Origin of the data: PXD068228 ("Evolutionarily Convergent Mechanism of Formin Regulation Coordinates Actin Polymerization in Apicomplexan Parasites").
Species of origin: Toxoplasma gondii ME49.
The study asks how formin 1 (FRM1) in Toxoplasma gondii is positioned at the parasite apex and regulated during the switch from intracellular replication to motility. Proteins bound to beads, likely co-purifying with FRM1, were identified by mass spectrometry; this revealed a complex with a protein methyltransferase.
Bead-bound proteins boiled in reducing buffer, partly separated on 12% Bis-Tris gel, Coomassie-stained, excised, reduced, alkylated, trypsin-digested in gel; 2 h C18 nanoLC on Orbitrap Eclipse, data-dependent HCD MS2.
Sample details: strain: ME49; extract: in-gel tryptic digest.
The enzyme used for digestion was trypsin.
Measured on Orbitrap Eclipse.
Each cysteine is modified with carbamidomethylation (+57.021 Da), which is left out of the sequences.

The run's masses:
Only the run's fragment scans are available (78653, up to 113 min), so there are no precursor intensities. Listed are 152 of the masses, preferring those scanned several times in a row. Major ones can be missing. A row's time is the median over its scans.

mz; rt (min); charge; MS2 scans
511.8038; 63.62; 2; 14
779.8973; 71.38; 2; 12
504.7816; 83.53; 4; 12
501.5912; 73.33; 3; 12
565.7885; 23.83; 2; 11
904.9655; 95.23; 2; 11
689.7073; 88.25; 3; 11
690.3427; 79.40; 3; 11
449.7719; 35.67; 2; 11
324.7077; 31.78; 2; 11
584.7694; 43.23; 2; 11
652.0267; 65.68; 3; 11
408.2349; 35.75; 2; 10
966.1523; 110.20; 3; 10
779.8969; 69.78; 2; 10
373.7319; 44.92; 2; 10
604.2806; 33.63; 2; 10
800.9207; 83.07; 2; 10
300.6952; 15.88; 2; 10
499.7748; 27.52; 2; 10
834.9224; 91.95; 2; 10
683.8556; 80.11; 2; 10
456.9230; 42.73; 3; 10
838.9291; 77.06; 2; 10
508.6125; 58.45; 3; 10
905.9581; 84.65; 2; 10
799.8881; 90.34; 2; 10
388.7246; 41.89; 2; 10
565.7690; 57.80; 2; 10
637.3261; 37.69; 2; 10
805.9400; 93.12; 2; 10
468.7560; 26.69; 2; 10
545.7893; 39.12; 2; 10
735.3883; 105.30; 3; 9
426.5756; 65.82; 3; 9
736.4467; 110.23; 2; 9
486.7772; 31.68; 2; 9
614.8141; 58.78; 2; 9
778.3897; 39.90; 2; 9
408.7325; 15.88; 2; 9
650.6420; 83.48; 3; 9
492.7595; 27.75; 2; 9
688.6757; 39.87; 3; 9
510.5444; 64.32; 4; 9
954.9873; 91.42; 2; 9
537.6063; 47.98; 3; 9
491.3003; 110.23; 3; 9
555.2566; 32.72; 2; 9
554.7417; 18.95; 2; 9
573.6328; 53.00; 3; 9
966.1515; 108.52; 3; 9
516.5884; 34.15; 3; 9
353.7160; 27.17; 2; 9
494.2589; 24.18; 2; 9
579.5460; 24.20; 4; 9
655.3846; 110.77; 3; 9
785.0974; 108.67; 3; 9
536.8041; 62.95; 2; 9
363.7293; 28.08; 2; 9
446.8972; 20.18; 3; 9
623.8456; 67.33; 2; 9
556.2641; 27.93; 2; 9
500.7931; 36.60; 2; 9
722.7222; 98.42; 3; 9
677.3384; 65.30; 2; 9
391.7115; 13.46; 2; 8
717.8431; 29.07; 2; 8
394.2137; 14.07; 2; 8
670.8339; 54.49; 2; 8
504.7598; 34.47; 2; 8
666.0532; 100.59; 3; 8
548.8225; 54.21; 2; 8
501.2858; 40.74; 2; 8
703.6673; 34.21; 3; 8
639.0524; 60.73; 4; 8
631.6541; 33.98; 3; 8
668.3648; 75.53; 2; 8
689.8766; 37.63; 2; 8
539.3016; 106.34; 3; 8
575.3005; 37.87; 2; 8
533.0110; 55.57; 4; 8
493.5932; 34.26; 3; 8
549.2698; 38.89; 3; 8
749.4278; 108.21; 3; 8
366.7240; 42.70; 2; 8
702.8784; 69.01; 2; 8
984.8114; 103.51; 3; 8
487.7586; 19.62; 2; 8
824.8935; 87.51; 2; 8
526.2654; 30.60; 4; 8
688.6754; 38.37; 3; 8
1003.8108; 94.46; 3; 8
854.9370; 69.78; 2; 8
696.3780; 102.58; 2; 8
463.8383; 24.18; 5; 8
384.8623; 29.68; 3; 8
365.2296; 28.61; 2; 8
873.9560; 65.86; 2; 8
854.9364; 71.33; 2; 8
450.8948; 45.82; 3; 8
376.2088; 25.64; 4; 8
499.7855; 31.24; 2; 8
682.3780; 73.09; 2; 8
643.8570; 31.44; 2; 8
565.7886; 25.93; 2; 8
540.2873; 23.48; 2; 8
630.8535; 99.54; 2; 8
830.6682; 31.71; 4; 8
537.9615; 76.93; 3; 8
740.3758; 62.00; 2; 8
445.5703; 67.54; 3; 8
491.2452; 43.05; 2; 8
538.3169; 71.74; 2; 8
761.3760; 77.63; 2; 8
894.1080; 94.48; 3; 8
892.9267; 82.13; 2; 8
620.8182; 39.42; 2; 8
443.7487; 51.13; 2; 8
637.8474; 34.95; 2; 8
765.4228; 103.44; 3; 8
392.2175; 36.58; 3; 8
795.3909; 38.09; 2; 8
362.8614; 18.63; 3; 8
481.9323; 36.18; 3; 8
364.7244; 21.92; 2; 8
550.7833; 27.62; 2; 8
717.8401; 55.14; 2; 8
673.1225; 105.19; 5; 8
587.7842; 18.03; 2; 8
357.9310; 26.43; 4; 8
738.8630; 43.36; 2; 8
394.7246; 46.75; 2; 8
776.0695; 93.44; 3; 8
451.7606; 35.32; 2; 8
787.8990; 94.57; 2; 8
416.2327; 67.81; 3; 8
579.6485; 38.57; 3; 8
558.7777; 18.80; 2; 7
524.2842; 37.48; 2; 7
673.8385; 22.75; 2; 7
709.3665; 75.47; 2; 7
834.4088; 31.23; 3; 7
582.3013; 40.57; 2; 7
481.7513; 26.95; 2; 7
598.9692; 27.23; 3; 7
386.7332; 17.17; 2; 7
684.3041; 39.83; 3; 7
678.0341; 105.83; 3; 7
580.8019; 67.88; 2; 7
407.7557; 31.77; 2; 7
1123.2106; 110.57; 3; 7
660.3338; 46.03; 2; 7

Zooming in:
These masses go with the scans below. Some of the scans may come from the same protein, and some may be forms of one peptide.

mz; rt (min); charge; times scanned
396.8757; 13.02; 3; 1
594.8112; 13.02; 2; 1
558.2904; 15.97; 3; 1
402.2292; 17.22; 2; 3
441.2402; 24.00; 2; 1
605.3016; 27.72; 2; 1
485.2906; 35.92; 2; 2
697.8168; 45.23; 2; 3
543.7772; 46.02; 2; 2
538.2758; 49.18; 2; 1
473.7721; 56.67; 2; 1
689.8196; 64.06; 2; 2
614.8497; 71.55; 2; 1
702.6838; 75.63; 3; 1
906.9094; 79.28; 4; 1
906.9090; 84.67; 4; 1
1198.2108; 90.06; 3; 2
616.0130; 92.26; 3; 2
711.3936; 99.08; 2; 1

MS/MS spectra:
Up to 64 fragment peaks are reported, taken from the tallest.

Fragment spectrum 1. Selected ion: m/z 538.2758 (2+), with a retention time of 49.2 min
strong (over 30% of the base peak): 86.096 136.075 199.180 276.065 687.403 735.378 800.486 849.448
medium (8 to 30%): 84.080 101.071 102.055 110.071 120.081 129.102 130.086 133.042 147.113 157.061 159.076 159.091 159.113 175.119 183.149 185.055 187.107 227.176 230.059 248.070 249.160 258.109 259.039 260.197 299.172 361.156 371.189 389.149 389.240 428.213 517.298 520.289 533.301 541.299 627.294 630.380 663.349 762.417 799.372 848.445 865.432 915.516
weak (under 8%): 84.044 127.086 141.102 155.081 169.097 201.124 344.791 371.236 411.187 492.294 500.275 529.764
Candidates:
  CDIGLQEIK, 99%
Protein: GMP synthase [glutamine-hydrolyzing] (TGME49_230450, A0A125YR57)
Fragment ions:
- 84.044: immonium E-H2O
- 84.080: immonium K-NH3
- 86.096: immonium L/I
- 101.071: immonium Q
- 102.055: immonium E
- 129.102: y1-H2O
- 130.086: y1-NH3
- 133.042: a1
- 147.113: y1
- 248.070: a2
- 258.109: QE internal
- 260.197: y2
- 276.065: b2
- 299.172: GLQ internal
- 361.156: a3
- 389.149: b3
- 389.240: y3
- 428.213: GLQE internal
- 500.275: y4-NH3
- 517.298: y4
- 529.764: precursor-NH3++
- 630.380: y5
- 687.403: y6
- 800.486: y7
- 915.516: y8

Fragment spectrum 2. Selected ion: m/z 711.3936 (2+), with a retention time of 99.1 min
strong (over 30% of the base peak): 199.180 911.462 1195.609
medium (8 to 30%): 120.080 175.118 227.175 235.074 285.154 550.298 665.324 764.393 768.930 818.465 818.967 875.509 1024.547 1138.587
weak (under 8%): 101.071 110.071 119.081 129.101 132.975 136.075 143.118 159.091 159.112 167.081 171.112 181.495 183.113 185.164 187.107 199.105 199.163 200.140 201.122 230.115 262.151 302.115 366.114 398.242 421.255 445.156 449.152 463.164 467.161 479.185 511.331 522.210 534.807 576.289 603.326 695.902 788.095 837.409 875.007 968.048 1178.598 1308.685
Candidates:
  IIGNLFVDEFVR, 99%
Protein: GMP synthase [glutamine-hydrolyzing] (TGME49_230450, A0A125YR57)
Fragment ions:
- 120.080: immonium F
- 143.118: IG-CO internal
- 171.112: IG internal
- 175.118: y1
- 199.180: a2
- 227.175: b2
- 285.154: IGN internal
- 398.242: b4
- 421.255: y3
- 550.298: y4
- 665.324: y5
- 764.393: y6
- 911.462: y7
- 1024.547: y8
- 1138.587: y9
- 1195.609: y10
- 1308.685: y11

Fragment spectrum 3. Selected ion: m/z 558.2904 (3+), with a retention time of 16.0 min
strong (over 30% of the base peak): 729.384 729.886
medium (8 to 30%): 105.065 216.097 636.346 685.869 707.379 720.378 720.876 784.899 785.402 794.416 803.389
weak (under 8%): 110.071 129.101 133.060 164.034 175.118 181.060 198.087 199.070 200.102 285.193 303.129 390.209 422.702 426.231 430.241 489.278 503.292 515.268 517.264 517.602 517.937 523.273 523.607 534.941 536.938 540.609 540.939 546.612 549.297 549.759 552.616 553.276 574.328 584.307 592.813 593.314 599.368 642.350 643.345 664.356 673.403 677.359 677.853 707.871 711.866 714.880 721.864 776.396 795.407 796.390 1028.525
Candidates:
  SQSSVRPHSAFVTNR, 99%
Protein: Enoyl-acyl carrier reductase ENR (ENR, A0A125YZR0)
Fragment ions:
- 110.071: immonium H
- 175.118: y1
- 198.087: b2-H2O
- 199.070: b2-NH3
- 216.097: b2
- 303.129: b3
- 390.209: y3
- 430.241: SSVR internal
- 489.278: y4
- 552.616: precursor-NH3+++
- 584.307: y10-NH3++
- 592.813: y10++
- 593.314: y10++ M+1
- 636.346: y5
- 642.350: y11++
- 677.359: y12-NH3++
- 685.869: y12++
- 707.379: y6
- 720.378: y13-H2O++
- 720.876: y13-NH3++
- 729.384: y13++
- 729.886: y13++ M+1
- 776.396: y7-H2O
- 784.899: y14-NH3++
- 794.416: y7
- 1028.525: y9

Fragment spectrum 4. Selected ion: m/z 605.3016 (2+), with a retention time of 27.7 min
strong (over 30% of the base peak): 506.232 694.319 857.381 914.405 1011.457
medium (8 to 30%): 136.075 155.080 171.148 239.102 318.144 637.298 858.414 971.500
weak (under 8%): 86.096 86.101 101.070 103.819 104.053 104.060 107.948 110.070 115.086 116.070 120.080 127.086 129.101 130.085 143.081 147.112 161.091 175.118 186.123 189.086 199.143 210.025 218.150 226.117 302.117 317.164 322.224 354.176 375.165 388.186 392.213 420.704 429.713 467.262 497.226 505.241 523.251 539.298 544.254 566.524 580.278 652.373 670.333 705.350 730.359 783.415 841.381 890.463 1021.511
Candidates:
  VVPGYGGGMSSAK, 99%
Protein: Enoyl-acyl carrier reductase ENR (ENR, A0A125YZR0)
Fragment ions:
- 104.053: immonium M
- 127.086: PG-CO internal
- 129.101: y1-H2O
- 130.085: y1-NH3
- 136.075: immonium Y
- 147.112: y1
- 155.080: PG internal
- 171.148: a2
- 199.143: b2
- 218.150: y2
- 318.144: PGY internal
- 375.165: PGYG internal
- 392.213: y4
- 497.226: y11-H2O++
- 505.241: y5-H2O
- 506.232: y11++
- 523.251: y5
- 580.278: y6
- 637.298: y7
- 694.319: y8
- 857.381: y9
- 914.405: y10
- 1011.457: y11

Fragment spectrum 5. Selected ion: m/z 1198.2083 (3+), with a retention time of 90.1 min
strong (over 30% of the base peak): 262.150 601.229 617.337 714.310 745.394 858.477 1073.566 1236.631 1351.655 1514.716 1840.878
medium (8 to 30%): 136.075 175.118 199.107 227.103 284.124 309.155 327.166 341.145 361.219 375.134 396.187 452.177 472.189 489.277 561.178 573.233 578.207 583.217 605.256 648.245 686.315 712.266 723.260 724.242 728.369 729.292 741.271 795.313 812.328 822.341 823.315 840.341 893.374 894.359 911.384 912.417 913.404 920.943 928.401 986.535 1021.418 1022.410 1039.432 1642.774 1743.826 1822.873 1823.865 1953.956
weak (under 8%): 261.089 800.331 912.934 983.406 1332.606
Candidates:
  MGSMGNYVAQPEGGMEIPTQYDYSQLQQQVSR, 99%
Protein: Multi-pass transmembrane protein (TGME49_219270, A0A125YRY4)
Fragment ions:
- 136.075: immonium Y
- 175.118: y1
- 199.107: PT internal
- 227.103: PE internal
- 261.089: ME internal
- 262.150: y2
- 284.124: PEG internal
- 309.155: PTQ-H2O internal
- 327.166: PTQ internal
- 341.145: PEGG internal
- 361.219: y3
- 375.134: EGGM internal
- 472.189: PEGGM internal
- 489.277: y4
- 561.178: b6-NH3
- 578.207: b6
- 601.229: PEGGME internal
- 605.256: PTQYD internal
- 617.337: y5
- 723.260: b7-H2O
- 724.242: b7-NH3
- 728.369: y6-NH3
- 741.271: b7
- 745.394: y6
- 823.315: b8-NH3
- 840.341: b8
- 858.477: y7
- 920.943: y15++
- 986.535: y8
- 1021.418: b10-H2O
- 1022.410: b10-NH3
- 1039.432: b10
- 1073.566: y9
- 1236.631: y10
- 1351.655: y11
- 1514.716: y12
- 1642.774: y13
- 1743.826: y14
- 1822.873: y15-H2O
- 1823.865: y15-NH3
- 1840.878: y15
- 1953.956: y16

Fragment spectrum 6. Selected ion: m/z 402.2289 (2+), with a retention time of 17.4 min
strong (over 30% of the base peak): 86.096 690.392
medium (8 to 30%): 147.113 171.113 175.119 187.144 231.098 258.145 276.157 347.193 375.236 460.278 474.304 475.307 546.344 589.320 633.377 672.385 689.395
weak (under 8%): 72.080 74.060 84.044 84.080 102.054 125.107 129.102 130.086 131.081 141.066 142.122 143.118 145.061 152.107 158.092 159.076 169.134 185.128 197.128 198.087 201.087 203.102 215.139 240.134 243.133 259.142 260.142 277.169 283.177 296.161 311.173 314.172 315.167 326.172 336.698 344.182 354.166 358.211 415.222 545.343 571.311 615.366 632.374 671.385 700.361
Candidates:
  LTELAEK, 80%
  none of these, 20%
Protein: Thioredoxin domain-containing protein (TGME49_204480, S8F2N8), if the peptide is right
Fragment ions:
- 74.060: immonium T
- 84.044: immonium E-H2O
- 84.080: immonium K-NH3
- 86.096: immonium L/I
- 102.054: immonium E
- 129.102: y1-H2O
- 130.086: y1-NH3
- 147.113: y1
- 187.144: a2
- 197.128: b2-H2O
- 215.139: b2
- 258.145: y2-H2O
- 276.157: y2
- 296.161: ELA-H2O internal
- 314.172: ELA internal
- 326.172: b3-H2O
- 344.182: b3
- 347.193: y3
- 415.222: TELA internal
- 460.278: y4
- 571.311: y5-H2O
- 589.320: y5

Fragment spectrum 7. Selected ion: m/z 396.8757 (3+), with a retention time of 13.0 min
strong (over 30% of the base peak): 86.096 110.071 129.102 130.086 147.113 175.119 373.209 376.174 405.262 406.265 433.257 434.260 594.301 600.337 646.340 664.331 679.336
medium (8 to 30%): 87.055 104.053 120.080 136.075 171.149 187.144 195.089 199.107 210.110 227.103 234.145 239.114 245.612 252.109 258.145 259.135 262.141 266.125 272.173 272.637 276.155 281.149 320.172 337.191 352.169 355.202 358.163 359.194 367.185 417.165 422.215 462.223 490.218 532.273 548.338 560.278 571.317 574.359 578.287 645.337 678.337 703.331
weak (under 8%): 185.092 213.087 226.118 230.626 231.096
Candidates:
  THHNVGGLPEK, 99%
Protein: GMP synthase [glutamine-hydrolyzing] (TGME49_230450, A0A125YR57)
Fragment ions:
- 86.096: immonium L/I
- 87.055: immonium N
- 110.071: immonium H
- 129.102: y1-H2O
- 130.086: y1-NH3
- 147.113: y1
- 239.114: b2
- 245.612: b4++
- 258.145: y2-H2O
- 276.155: y2
- 352.169: b7++
- 355.202: y3-H2O
- 358.163: b3-H2O
- 373.209: y3
- 376.174: b3
- 462.223: a4
- 490.218: b4
- 600.337: y6
- 703.331: b7

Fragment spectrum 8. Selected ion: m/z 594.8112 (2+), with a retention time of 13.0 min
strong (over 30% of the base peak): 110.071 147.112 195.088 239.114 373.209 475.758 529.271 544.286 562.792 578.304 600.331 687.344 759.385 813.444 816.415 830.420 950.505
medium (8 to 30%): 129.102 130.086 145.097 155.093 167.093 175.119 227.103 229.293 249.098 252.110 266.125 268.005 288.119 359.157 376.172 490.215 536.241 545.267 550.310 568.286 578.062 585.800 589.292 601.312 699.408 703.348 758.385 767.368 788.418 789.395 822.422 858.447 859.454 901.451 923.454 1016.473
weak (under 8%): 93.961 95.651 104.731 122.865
The same neutral mass as scan 7, at another charge and at about the same time. Shared peaks include that scan's b2, b3, b4, y1, y3 and y6.
Candidates:
  THHNVGGLPEK, 99%
Protein: GMP synthase [glutamine-hydrolyzing] (TGME49_230450, A0A125YR57)
Fragment ions:
- 110.071: immonium H
- 129.102: y1-H2O
- 130.086: y1-NH3
- 147.112: y1
- 227.103: PE internal
- 239.114: b2
- 252.110: HN internal
- 373.209: y3
- 376.172: b3
- 475.758: y9++
- 490.215: b4
- 544.286: y10++
- 585.800: precursor-H2O++
- 589.292: b5
- 600.331: y6
- 699.408: y7
- 788.418: a8
- 813.444: y8
- 816.415: b8
- 950.505: y9

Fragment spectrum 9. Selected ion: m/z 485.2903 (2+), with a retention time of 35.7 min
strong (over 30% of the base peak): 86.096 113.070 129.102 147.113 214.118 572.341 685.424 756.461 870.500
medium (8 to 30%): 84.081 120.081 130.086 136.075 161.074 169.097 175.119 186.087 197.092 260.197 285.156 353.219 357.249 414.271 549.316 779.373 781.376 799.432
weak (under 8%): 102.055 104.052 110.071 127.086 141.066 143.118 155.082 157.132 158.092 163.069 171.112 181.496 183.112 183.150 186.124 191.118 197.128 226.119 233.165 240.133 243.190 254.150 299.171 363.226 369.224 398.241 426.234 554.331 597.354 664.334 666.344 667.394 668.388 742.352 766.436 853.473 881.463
Candidates:
  VNAISAGPLK, 99%
Protein: Enoyl-acyl carrier reductase ENR (ENR, A0A125YZR0)
Fragment ions:
- 84.081: immonium K-NH3
- 86.096: immonium L/I
- 127.086: GP-CO internal
- 129.102: y1-H2O
- 130.086: y1-NH3
- 147.113: y1
- 155.082: GP internal
- 158.092: NA-CO internal
- 186.087: NA internal
- 186.124: a2
- 197.092: b2-NH3
- 214.118: b2
- 226.119: AGP internal
- 260.197: y2
- 285.156: b3
- 299.171: NAI internal
- 357.249: y3
- 398.241: b4
- 414.271: y4
- 554.331: y6-H2O
- 572.341: y6
- 685.424: y7
- 756.461: y8
- 853.473: y9-NH3
- 870.500: y9

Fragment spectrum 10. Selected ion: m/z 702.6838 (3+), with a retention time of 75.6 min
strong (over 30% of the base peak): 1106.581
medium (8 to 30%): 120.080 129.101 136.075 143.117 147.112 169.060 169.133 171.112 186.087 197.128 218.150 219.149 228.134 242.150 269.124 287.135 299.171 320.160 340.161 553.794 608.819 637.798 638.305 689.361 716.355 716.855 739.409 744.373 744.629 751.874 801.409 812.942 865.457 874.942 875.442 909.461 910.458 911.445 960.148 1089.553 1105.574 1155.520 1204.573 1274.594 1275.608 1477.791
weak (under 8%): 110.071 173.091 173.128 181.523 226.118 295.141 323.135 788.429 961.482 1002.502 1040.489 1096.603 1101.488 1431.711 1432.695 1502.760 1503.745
Candidates:
  GQTAFVAGVADSHGYGWAIAK, 99%
Protein: Enoyl-acyl carrier reductase ENR (ENR, A0A125YZR0)
Fragment ions:
- 110.071: immonium H
- 120.080: immonium F
- 129.101: y1-H2O
- 136.075: immonium Y
- 147.112: y1
- 169.060: b2-NH3
- 186.087: b2
- 218.150: y2
- 228.134: VAG internal
- 269.124: b3-H2O
- 287.135: b3
- 299.171: AGVA internal
- 320.160: TAF internal
- 340.161: b4-H2O
- 638.305: y12++
- 716.355: y14++
- 716.855: y14++ M+1
- 751.874: y15++
- 801.409: y16++
- 865.457: y8
- 874.942: y17++
- 875.442: y17++ M+1
- 910.458: y18++
- 1089.553: y10
- 1204.573: y11
- 1275.608: y12
- 1431.711: y14

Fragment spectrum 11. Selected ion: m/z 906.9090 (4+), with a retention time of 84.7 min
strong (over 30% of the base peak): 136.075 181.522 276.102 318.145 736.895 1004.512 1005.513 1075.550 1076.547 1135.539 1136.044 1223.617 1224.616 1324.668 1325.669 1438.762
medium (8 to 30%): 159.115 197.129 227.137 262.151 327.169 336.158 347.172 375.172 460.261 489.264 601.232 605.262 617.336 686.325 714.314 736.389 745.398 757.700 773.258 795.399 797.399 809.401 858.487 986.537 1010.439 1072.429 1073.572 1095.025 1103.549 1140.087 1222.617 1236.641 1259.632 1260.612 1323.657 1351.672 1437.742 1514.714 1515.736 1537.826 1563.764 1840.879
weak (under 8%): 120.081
Relative to scan 5, the neutral mass is about 32.00 Da heavier. Recurring here: scan 5's y6, y7, y8, y9, y10, y11, y12 and y15. Moved by the same mass: that scan's b7 to 773.258.
Candidates:
  M[Oxidation]GSM[Oxidation]GNYVAQPEGGMEIPTQYDYSQLQQQVSR, 65%
  MGSM[Oxidation]GNYVAQPEGGM[Oxidation]EIPTQYDYSQLQQQVSR, 25%
Protein: Multi-pass transmembrane protein (TGME49_219270, A0A125YRY4)
Fragment ions (first sequence):
- 136.075: immonium Y
- 262.151: y2
- 327.169: PTQ internal
- 601.232: PEGGME internal
- 617.336: y5
- 745.398: y6
- 773.258: b7
- 858.487: y7
- 986.537: y8
- 1073.572: y9
- 1136.044: y19++
- 1236.641: y10
- 1351.672: y11
- 1514.714: y12
- 1840.879: y15
Probably mixed in: AGM[Oxidation]VLTFAPVGLTTECK [z=2] - b3 276.102, b4 375.172, y9 1004.512, y10 1075.550, y11 1222.617, y12 1323.657

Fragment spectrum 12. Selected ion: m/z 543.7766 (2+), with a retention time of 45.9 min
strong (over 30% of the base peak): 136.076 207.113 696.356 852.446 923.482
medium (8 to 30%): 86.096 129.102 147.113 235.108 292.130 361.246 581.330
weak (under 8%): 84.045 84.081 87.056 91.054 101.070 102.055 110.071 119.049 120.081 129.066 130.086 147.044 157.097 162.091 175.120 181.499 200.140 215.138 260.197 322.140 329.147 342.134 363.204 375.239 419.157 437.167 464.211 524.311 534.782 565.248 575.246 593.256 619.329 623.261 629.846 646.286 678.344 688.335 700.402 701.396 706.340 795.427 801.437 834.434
Candidates:
  YAGVDGYTIK, 99%
Protein: Enoyl-acyl carrier reductase ENR (ENR, A0A125YZR0)
Fragment ions:
- 84.081: immonium K-NH3
- 86.096: immonium L/I
- 101.070: AG-CO internal
- 129.066: AG internal
- 129.102: y1-H2O
- 130.086: y1-NH3
- 136.076: immonium Y
- 147.113: y1
- 157.097: GV internal
- 207.113: a2
- 215.138: TI internal
- 235.108: b2
- 260.197: y2
- 292.130: b3
- 322.140: GYT internal
- 329.147: GVDG internal
- 361.246: y3
- 437.167: DGYT internal
- 524.311: y4
- 581.330: y5
- 678.344: y6-H2O
- 696.356: y6
- 795.427: y7
- 834.434: y8-H2O
- 852.446: y8
- 923.482: y9

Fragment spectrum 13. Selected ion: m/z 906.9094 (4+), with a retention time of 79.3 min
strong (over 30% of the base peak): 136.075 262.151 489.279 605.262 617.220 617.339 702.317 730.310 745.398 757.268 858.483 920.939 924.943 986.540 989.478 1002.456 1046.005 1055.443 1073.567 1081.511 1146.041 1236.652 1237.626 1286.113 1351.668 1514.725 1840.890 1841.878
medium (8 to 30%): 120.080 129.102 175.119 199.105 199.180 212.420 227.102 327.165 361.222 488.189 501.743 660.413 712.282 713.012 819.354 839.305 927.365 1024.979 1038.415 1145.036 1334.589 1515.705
Against scan 5, this peptide measures about 32.01 Da heavier. Recurring here: that scan's y7, y8, y9, y10, y11, y12, y15 and y15++.
Candidates:
  M[Oxidation]GSMGNYVAQPEGGM[Oxidation]EIPTQYDYSQLQQQVSR, 55%
  MGSM[Oxidation]GNYVAQPEGGM[Oxidation]EIPTQYDYSQLQQQVSR, 45%
Protein: Multi-pass transmembrane protein (TGME49_219270, A0A125YRY4)
Fragment ions (first sequence):
- 136.075: immonium Y
- 175.119: y1
- 227.102: PE internal
- 262.151: y2
- 327.165: PTQ internal
- 361.222: y3
- 489.279: y4
- 605.262: PTQYD internal
- 617.339: y5
- 745.398: y6
- 757.268: b7
- 839.305: b8-NH3
- 858.483: y7
- 920.939: y15++
- 927.365: b9
- 986.540: y8
- 1038.415: b10-NH3
- 1055.443: b10
- 1073.567: y9
- 1236.652: y10
- 1351.668: y11
- 1514.725: y12
- 1840.890: y15
- 1841.878: y15 M+1

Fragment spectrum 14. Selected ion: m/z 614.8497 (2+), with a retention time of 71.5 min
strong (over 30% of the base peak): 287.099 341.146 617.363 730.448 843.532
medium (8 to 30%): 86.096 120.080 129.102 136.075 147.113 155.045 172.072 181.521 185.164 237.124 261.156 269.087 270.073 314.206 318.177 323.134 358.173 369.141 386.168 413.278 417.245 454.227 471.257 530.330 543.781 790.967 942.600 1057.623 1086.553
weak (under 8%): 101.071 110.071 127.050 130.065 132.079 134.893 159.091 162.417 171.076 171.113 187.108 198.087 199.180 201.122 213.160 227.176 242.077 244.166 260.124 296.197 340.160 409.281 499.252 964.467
Candidates:
  GNDVIISLVGNK, 99%
Protein: Rab6 (TGME49_310460, A0A125YYB7)
Fragment ions:
- 86.096: immonium L/I
- 129.102: y1-H2O
- 147.113: y1
- 155.045: b2-NH3
- 172.072: b2
- 185.164: VI-CO internal
- 199.180: II-CO internal
- 201.122: IS internal
- 213.160: VI internal
- 227.176: II internal
- 261.156: y2
- 269.087: b3-H2O
- 270.073: b3-NH3
- 287.099: b3
- 296.197: IIS-H2O internal
- 314.206: IIS internal
- 318.177: y3
- 358.173: a4
- 369.141: b4-NH3
- 386.168: b4
- 413.278: VIIS internal
- 417.245: y4
- 471.257: a5
- 499.252: b5
- 530.330: y5
- 617.363: y6
- 730.448: y7
- 843.532: y8
- 942.600: y9
- 1057.623: y10

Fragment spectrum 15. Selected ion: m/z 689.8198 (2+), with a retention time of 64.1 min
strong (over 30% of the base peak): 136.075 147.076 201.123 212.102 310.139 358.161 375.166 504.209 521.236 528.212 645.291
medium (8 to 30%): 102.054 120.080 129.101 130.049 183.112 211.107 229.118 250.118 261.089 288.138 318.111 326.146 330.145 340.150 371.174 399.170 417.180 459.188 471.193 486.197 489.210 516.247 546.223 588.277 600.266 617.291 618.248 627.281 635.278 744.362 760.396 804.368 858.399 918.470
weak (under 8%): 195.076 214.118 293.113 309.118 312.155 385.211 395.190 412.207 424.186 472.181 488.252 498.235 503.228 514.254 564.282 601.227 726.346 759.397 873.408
Candidates:
  EVEMGVVNPNYQ, 99%
Protein: Multi-pass transmembrane protein (TGME49_219270, A0A125YRY4)
Fragment ions:
- 102.054: a1
- 130.049: y1-NH3
- 136.075: immonium Y
- 147.076: y1
- 201.123: a2
- 211.107: b2-H2O
- 212.102: NP internal
- 214.118: VN internal
- 229.118: b2
- 261.089: EM internal
- 288.138: MGV internal
- 293.113: y2-NH3
- 310.139: y2
- 318.111: EMG internal
- 326.146: NPN internal
- 340.150: b3-H2O
- 358.161: b3
- 375.166: PNY internal
- 417.180: VEMG internal
- 424.186: y3
- 471.193: b4-H2O
- 489.210: NPNY internal
- 503.228: y4-H2O
- 504.209: y4-NH3
- 521.236: y4
- 528.212: b5-H2O
- 546.223: b5
- 618.248: y5-NH3
- 627.281: b6-H2O
- 635.278: y5
- 645.291: b6
- 726.346: b7-H2O
- 744.362: b7
- 858.399: b8
- 873.408: y8-NH3

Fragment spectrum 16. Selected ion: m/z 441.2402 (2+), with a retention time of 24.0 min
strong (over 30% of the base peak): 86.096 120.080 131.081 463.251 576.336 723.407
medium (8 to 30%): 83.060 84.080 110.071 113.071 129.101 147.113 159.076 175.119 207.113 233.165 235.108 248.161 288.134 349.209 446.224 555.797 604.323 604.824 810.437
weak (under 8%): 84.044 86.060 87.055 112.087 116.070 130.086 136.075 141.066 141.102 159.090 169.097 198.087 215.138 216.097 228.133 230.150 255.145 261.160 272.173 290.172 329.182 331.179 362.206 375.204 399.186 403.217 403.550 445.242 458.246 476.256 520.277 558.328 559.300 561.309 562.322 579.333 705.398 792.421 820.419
Candidates:
  ASFLNTTK, 99%
Protein: Rab6 (TGME49_310460, A0A125YYB7)
Fragment ions:
- 84.080: immonium K-NH3
- 86.096: immonium L/I
- 87.055: immonium N
- 120.080: immonium F
- 129.101: y1-H2O
- 130.086: y1-NH3
- 131.081: a2
- 141.066: b2-H2O
- 147.113: y1
- 159.076: b2
- 198.087: NT-H2O internal
- 207.113: SF-CO internal
- 216.097: NT internal
- 228.133: LN internal
- 230.150: y2-H2O
- 233.165: FL-CO internal
- 235.108: SF internal
- 248.161: y2
- 261.160: FL internal
- 288.134: b3-H2O
- 329.182: LNT internal
- 349.209: y3
- 362.206: y6++
- 375.204: FLN internal
- 445.242: y4-H2O
- 446.224: y4-NH3
- 463.251: y4
- 558.328: y5-H2O
- 576.336: y5
- 705.398: y6-H2O
- 723.407: y6
- 792.421: y7-H2O
- 810.437: y7

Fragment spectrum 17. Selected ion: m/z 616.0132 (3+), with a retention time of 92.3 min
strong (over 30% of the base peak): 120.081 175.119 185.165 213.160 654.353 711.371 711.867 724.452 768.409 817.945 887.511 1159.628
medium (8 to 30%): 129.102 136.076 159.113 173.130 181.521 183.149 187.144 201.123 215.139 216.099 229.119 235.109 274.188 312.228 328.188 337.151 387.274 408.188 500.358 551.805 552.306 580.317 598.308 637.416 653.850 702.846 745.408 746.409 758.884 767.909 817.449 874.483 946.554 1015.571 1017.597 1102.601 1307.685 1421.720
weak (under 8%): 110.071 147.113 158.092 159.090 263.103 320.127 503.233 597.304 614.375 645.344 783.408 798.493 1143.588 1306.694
Candidates:
  VLVLDFGSQYSHLIVR, 99%
Protein: GMP synthase [glutamine-hydrolyzing] (TGME49_230450, A0A125YR57)
Fragment ions:
- 110.071: immonium H
- 120.081: immonium F
- 136.076: immonium Y
- 158.092: y1-NH3
- 175.119: y1
- 185.165: a2
- 201.123: LD-CO internal
- 213.160: b2
- 216.099: SQ internal
- 229.119: LD internal
- 235.109: DF-CO internal
- 263.103: DF internal
- 274.188: y2
- 312.228: b3
- 320.127: DFG internal
- 328.188: VLD internal
- 387.274: y3
- 500.358: y4
- 551.805: y9++
- 552.306: y9++ M+1
- 580.317: y10++
- 637.416: y5
- 645.344: y11-NH3++
- 653.850: y11++
- 654.353: y11++ M+1
- 702.846: y12-NH3++
- 711.371: y12++
- 711.867: y12++ M+1
- 724.452: y6
- 767.909: y13++
- 768.409: y13++ M+1
- 817.449: y14++
- 887.511: y7
- 1015.571: y8
- 1102.601: y9
- 1159.628: y10
- 1306.694: y11
- 1421.720: y12

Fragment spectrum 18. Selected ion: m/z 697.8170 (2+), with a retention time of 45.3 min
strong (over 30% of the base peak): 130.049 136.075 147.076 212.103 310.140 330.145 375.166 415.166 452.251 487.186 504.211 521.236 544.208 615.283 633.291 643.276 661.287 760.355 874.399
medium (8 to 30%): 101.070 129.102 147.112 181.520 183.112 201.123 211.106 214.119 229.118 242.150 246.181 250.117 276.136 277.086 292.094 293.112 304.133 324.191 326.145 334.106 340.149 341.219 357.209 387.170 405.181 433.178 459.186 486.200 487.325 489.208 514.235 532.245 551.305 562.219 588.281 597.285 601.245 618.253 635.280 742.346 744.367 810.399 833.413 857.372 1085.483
Relative to scan 15, the neutral mass is about 15.99 Da heavier. Shared peaks include that scan's b2, y1, y2, y4 and y5. Shifted by that mass: that scan's b5 to 562.219, b6 to 661.287, b7 to 760.355, b8 to 874.399.
Candidates:
  EVEM[Oxidation]GVVNPNYQ, 99%
Protein: Multi-pass transmembrane protein (TGME49_219270, A0A125YRY4)
Fragment ions:
- 101.070: immonium Q
- 130.049: y1-NH3
- 136.075: immonium Y
- 147.076: y1
- 201.123: a2
- 211.106: b2-H2O
- 212.103: NP internal
- 214.119: VN internal
- 229.118: b2
- 277.086: EM[Oxidation] internal
- 293.112: y2-NH3
- 304.133: M[Oxidation]GV internal
- 310.140: y2
- 326.145: NPN internal
- 334.106: EM[Oxidation]G internal
- 340.149: b3-H2O
- 375.166: PNY internal
- 433.178: VEM[Oxidation]G internal
- 487.186: b4-H2O
- 489.208: NPNY internal
- 504.211: y4-NH3
- 521.236: y4
- 544.208: b5-H2O
- 562.219: b5
- 597.285: b6-CH4SO
- 618.253: y5-NH3
- 633.291: a6
- 635.280: y5
- 643.276: b6-H2O
- 661.287: b6
- 742.346: b7-H2O
- 760.355: b7
- 810.399: b8-CH4SO
- 833.413: y7
- 857.372: b8-NH3
- 874.399: b8

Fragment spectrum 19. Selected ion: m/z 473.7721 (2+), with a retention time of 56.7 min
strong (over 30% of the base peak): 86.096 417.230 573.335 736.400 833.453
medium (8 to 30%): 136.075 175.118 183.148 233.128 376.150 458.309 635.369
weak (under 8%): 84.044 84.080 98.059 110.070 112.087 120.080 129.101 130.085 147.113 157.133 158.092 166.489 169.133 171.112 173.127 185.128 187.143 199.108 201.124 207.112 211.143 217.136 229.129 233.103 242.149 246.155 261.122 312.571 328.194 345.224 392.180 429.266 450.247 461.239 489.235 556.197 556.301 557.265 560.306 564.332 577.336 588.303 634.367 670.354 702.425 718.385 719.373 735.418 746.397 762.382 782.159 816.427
Candidates:
  LPYDLVAR, 99%
Protein: GMP synthase [glutamine-hydrolyzing] (TGME49_230450, A0A125YR57)
Fragment ions:
- 86.096: immonium L/I
- 112.087: immonium R-NH3
- 136.075: immonium Y
- 158.092: y1-NH3
- 171.112: VA internal
- 175.118: y1
- 183.148: a2
- 211.143: b2
- 229.129: y2-NH3
- 233.128: PY-CO internal
- 246.155: y2
- 261.122: PY internal
- 328.194: y3-NH3
- 345.224: y3
- 376.150: PYD internal
- 392.180: YDL internal
- 417.230: y7++
- 458.309: y4
- 461.239: a4
- 489.235: b4
- 573.335: y5
- 588.303: PYDLV internal
- 718.385: y6-H2O
- 719.373: y6-NH3
- 736.400: y6
- 816.427: y7-NH3
- 833.453: y7

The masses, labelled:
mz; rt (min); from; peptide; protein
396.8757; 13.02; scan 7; THHNVGGLPEK; GMP synthase [glutamine-hydrolyzing] (A0A125YR57)
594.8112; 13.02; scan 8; THHNVGGLPEK; GMP synthase [glutamine-hydrolyzing] (A0A125YR57)
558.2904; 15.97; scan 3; SQSSVRPHSAFVTNR; ENR
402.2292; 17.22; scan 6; LTELAEK (uncertain); Thioredoxin domain-containing protein (S8F2N8), if the peptide is right
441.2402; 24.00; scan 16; ASFLNTTK; Rab6 (A0A125YYB7)
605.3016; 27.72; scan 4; VVPGYGGGMSSAK; ENR
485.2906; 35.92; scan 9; VNAISAGPLK; ENR
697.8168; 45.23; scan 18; EVEM[Oxidation]GVVNPNYQ; Multi-pass transmembrane protein (A0A125YRY4)
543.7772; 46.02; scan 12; YAGVDGYTIK; ENR
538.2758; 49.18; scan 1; CDIGLQEIK; GMP synthase [glutamine-hydrolyzing] (A0A125YR57)
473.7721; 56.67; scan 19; LPYDLVAR; GMP synthase [glutamine-hydrolyzing] (A0A125YR57)
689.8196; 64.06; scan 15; EVEMGVVNPNYQ; Multi-pass transmembrane protein (A0A125YRY4)
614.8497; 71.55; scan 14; GNDVIISLVGNK; Rab6 (A0A125YYB7)
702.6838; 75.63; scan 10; GQTAFVAGVADSHGYGWAIAK; ENR
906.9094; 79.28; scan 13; M[Oxidation]GSMGNYVAQPEGGM[Oxidation]EIPTQYDYSQLQQQVSR (site uncertain); Multi-pass transmembrane protein (A0A125YRY4)
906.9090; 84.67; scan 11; M[Oxidation]GSM[Oxidation]GNYVAQPEGGMEIPTQYDYSQLQQQVSR (site uncertain); Multi-pass transmembrane protein (A0A125YRY4)
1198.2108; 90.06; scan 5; MGSMGNYVAQPEGGMEIPTQYDYSQLQQQVSR; Multi-pass transmembrane protein (A0A125YRY4)
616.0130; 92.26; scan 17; VLVLDFGSQYSHLIVR; GMP synthase [glutamine-hydrolyzing] (A0A125YR57)
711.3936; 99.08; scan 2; IIGNLFVDEFVR; GMP synthase [glutamine-hydrolyzing] (A0A125YR57)

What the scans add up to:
- Scans 1, 2, 7, 8, 17 and 19: 5 peptides of GMP synthase [glutamine-hydrolyzing] (TGME49_230450, A0A125YR57). These scans cover residues 23-38, 52-60, 351-362, 400-410 and 532-539 of its 569 residues.
- Scans 3, 4, 9, 10 and 12: 5 peptides of Enoyl-acyl carrier reductase ENR (ENR, A0A125YZR0). These scans cover residues 64-78, 111-131, 201-210, 287-299 and 321-330 of its 417 residues.
- Scans 5, 11, 13, 15 and 18: 2 peptides of Multi-pass transmembrane protein (TGME49_219270, A0A125YRY4). These scans cover residues 346-389 of its 389 residues.
- Scans 14 and 16: 2 peptides of Rab6 (TGME49_310460, A0A125YYB7). These scans cover residues 97-104 and 114-125 of its 209 residues.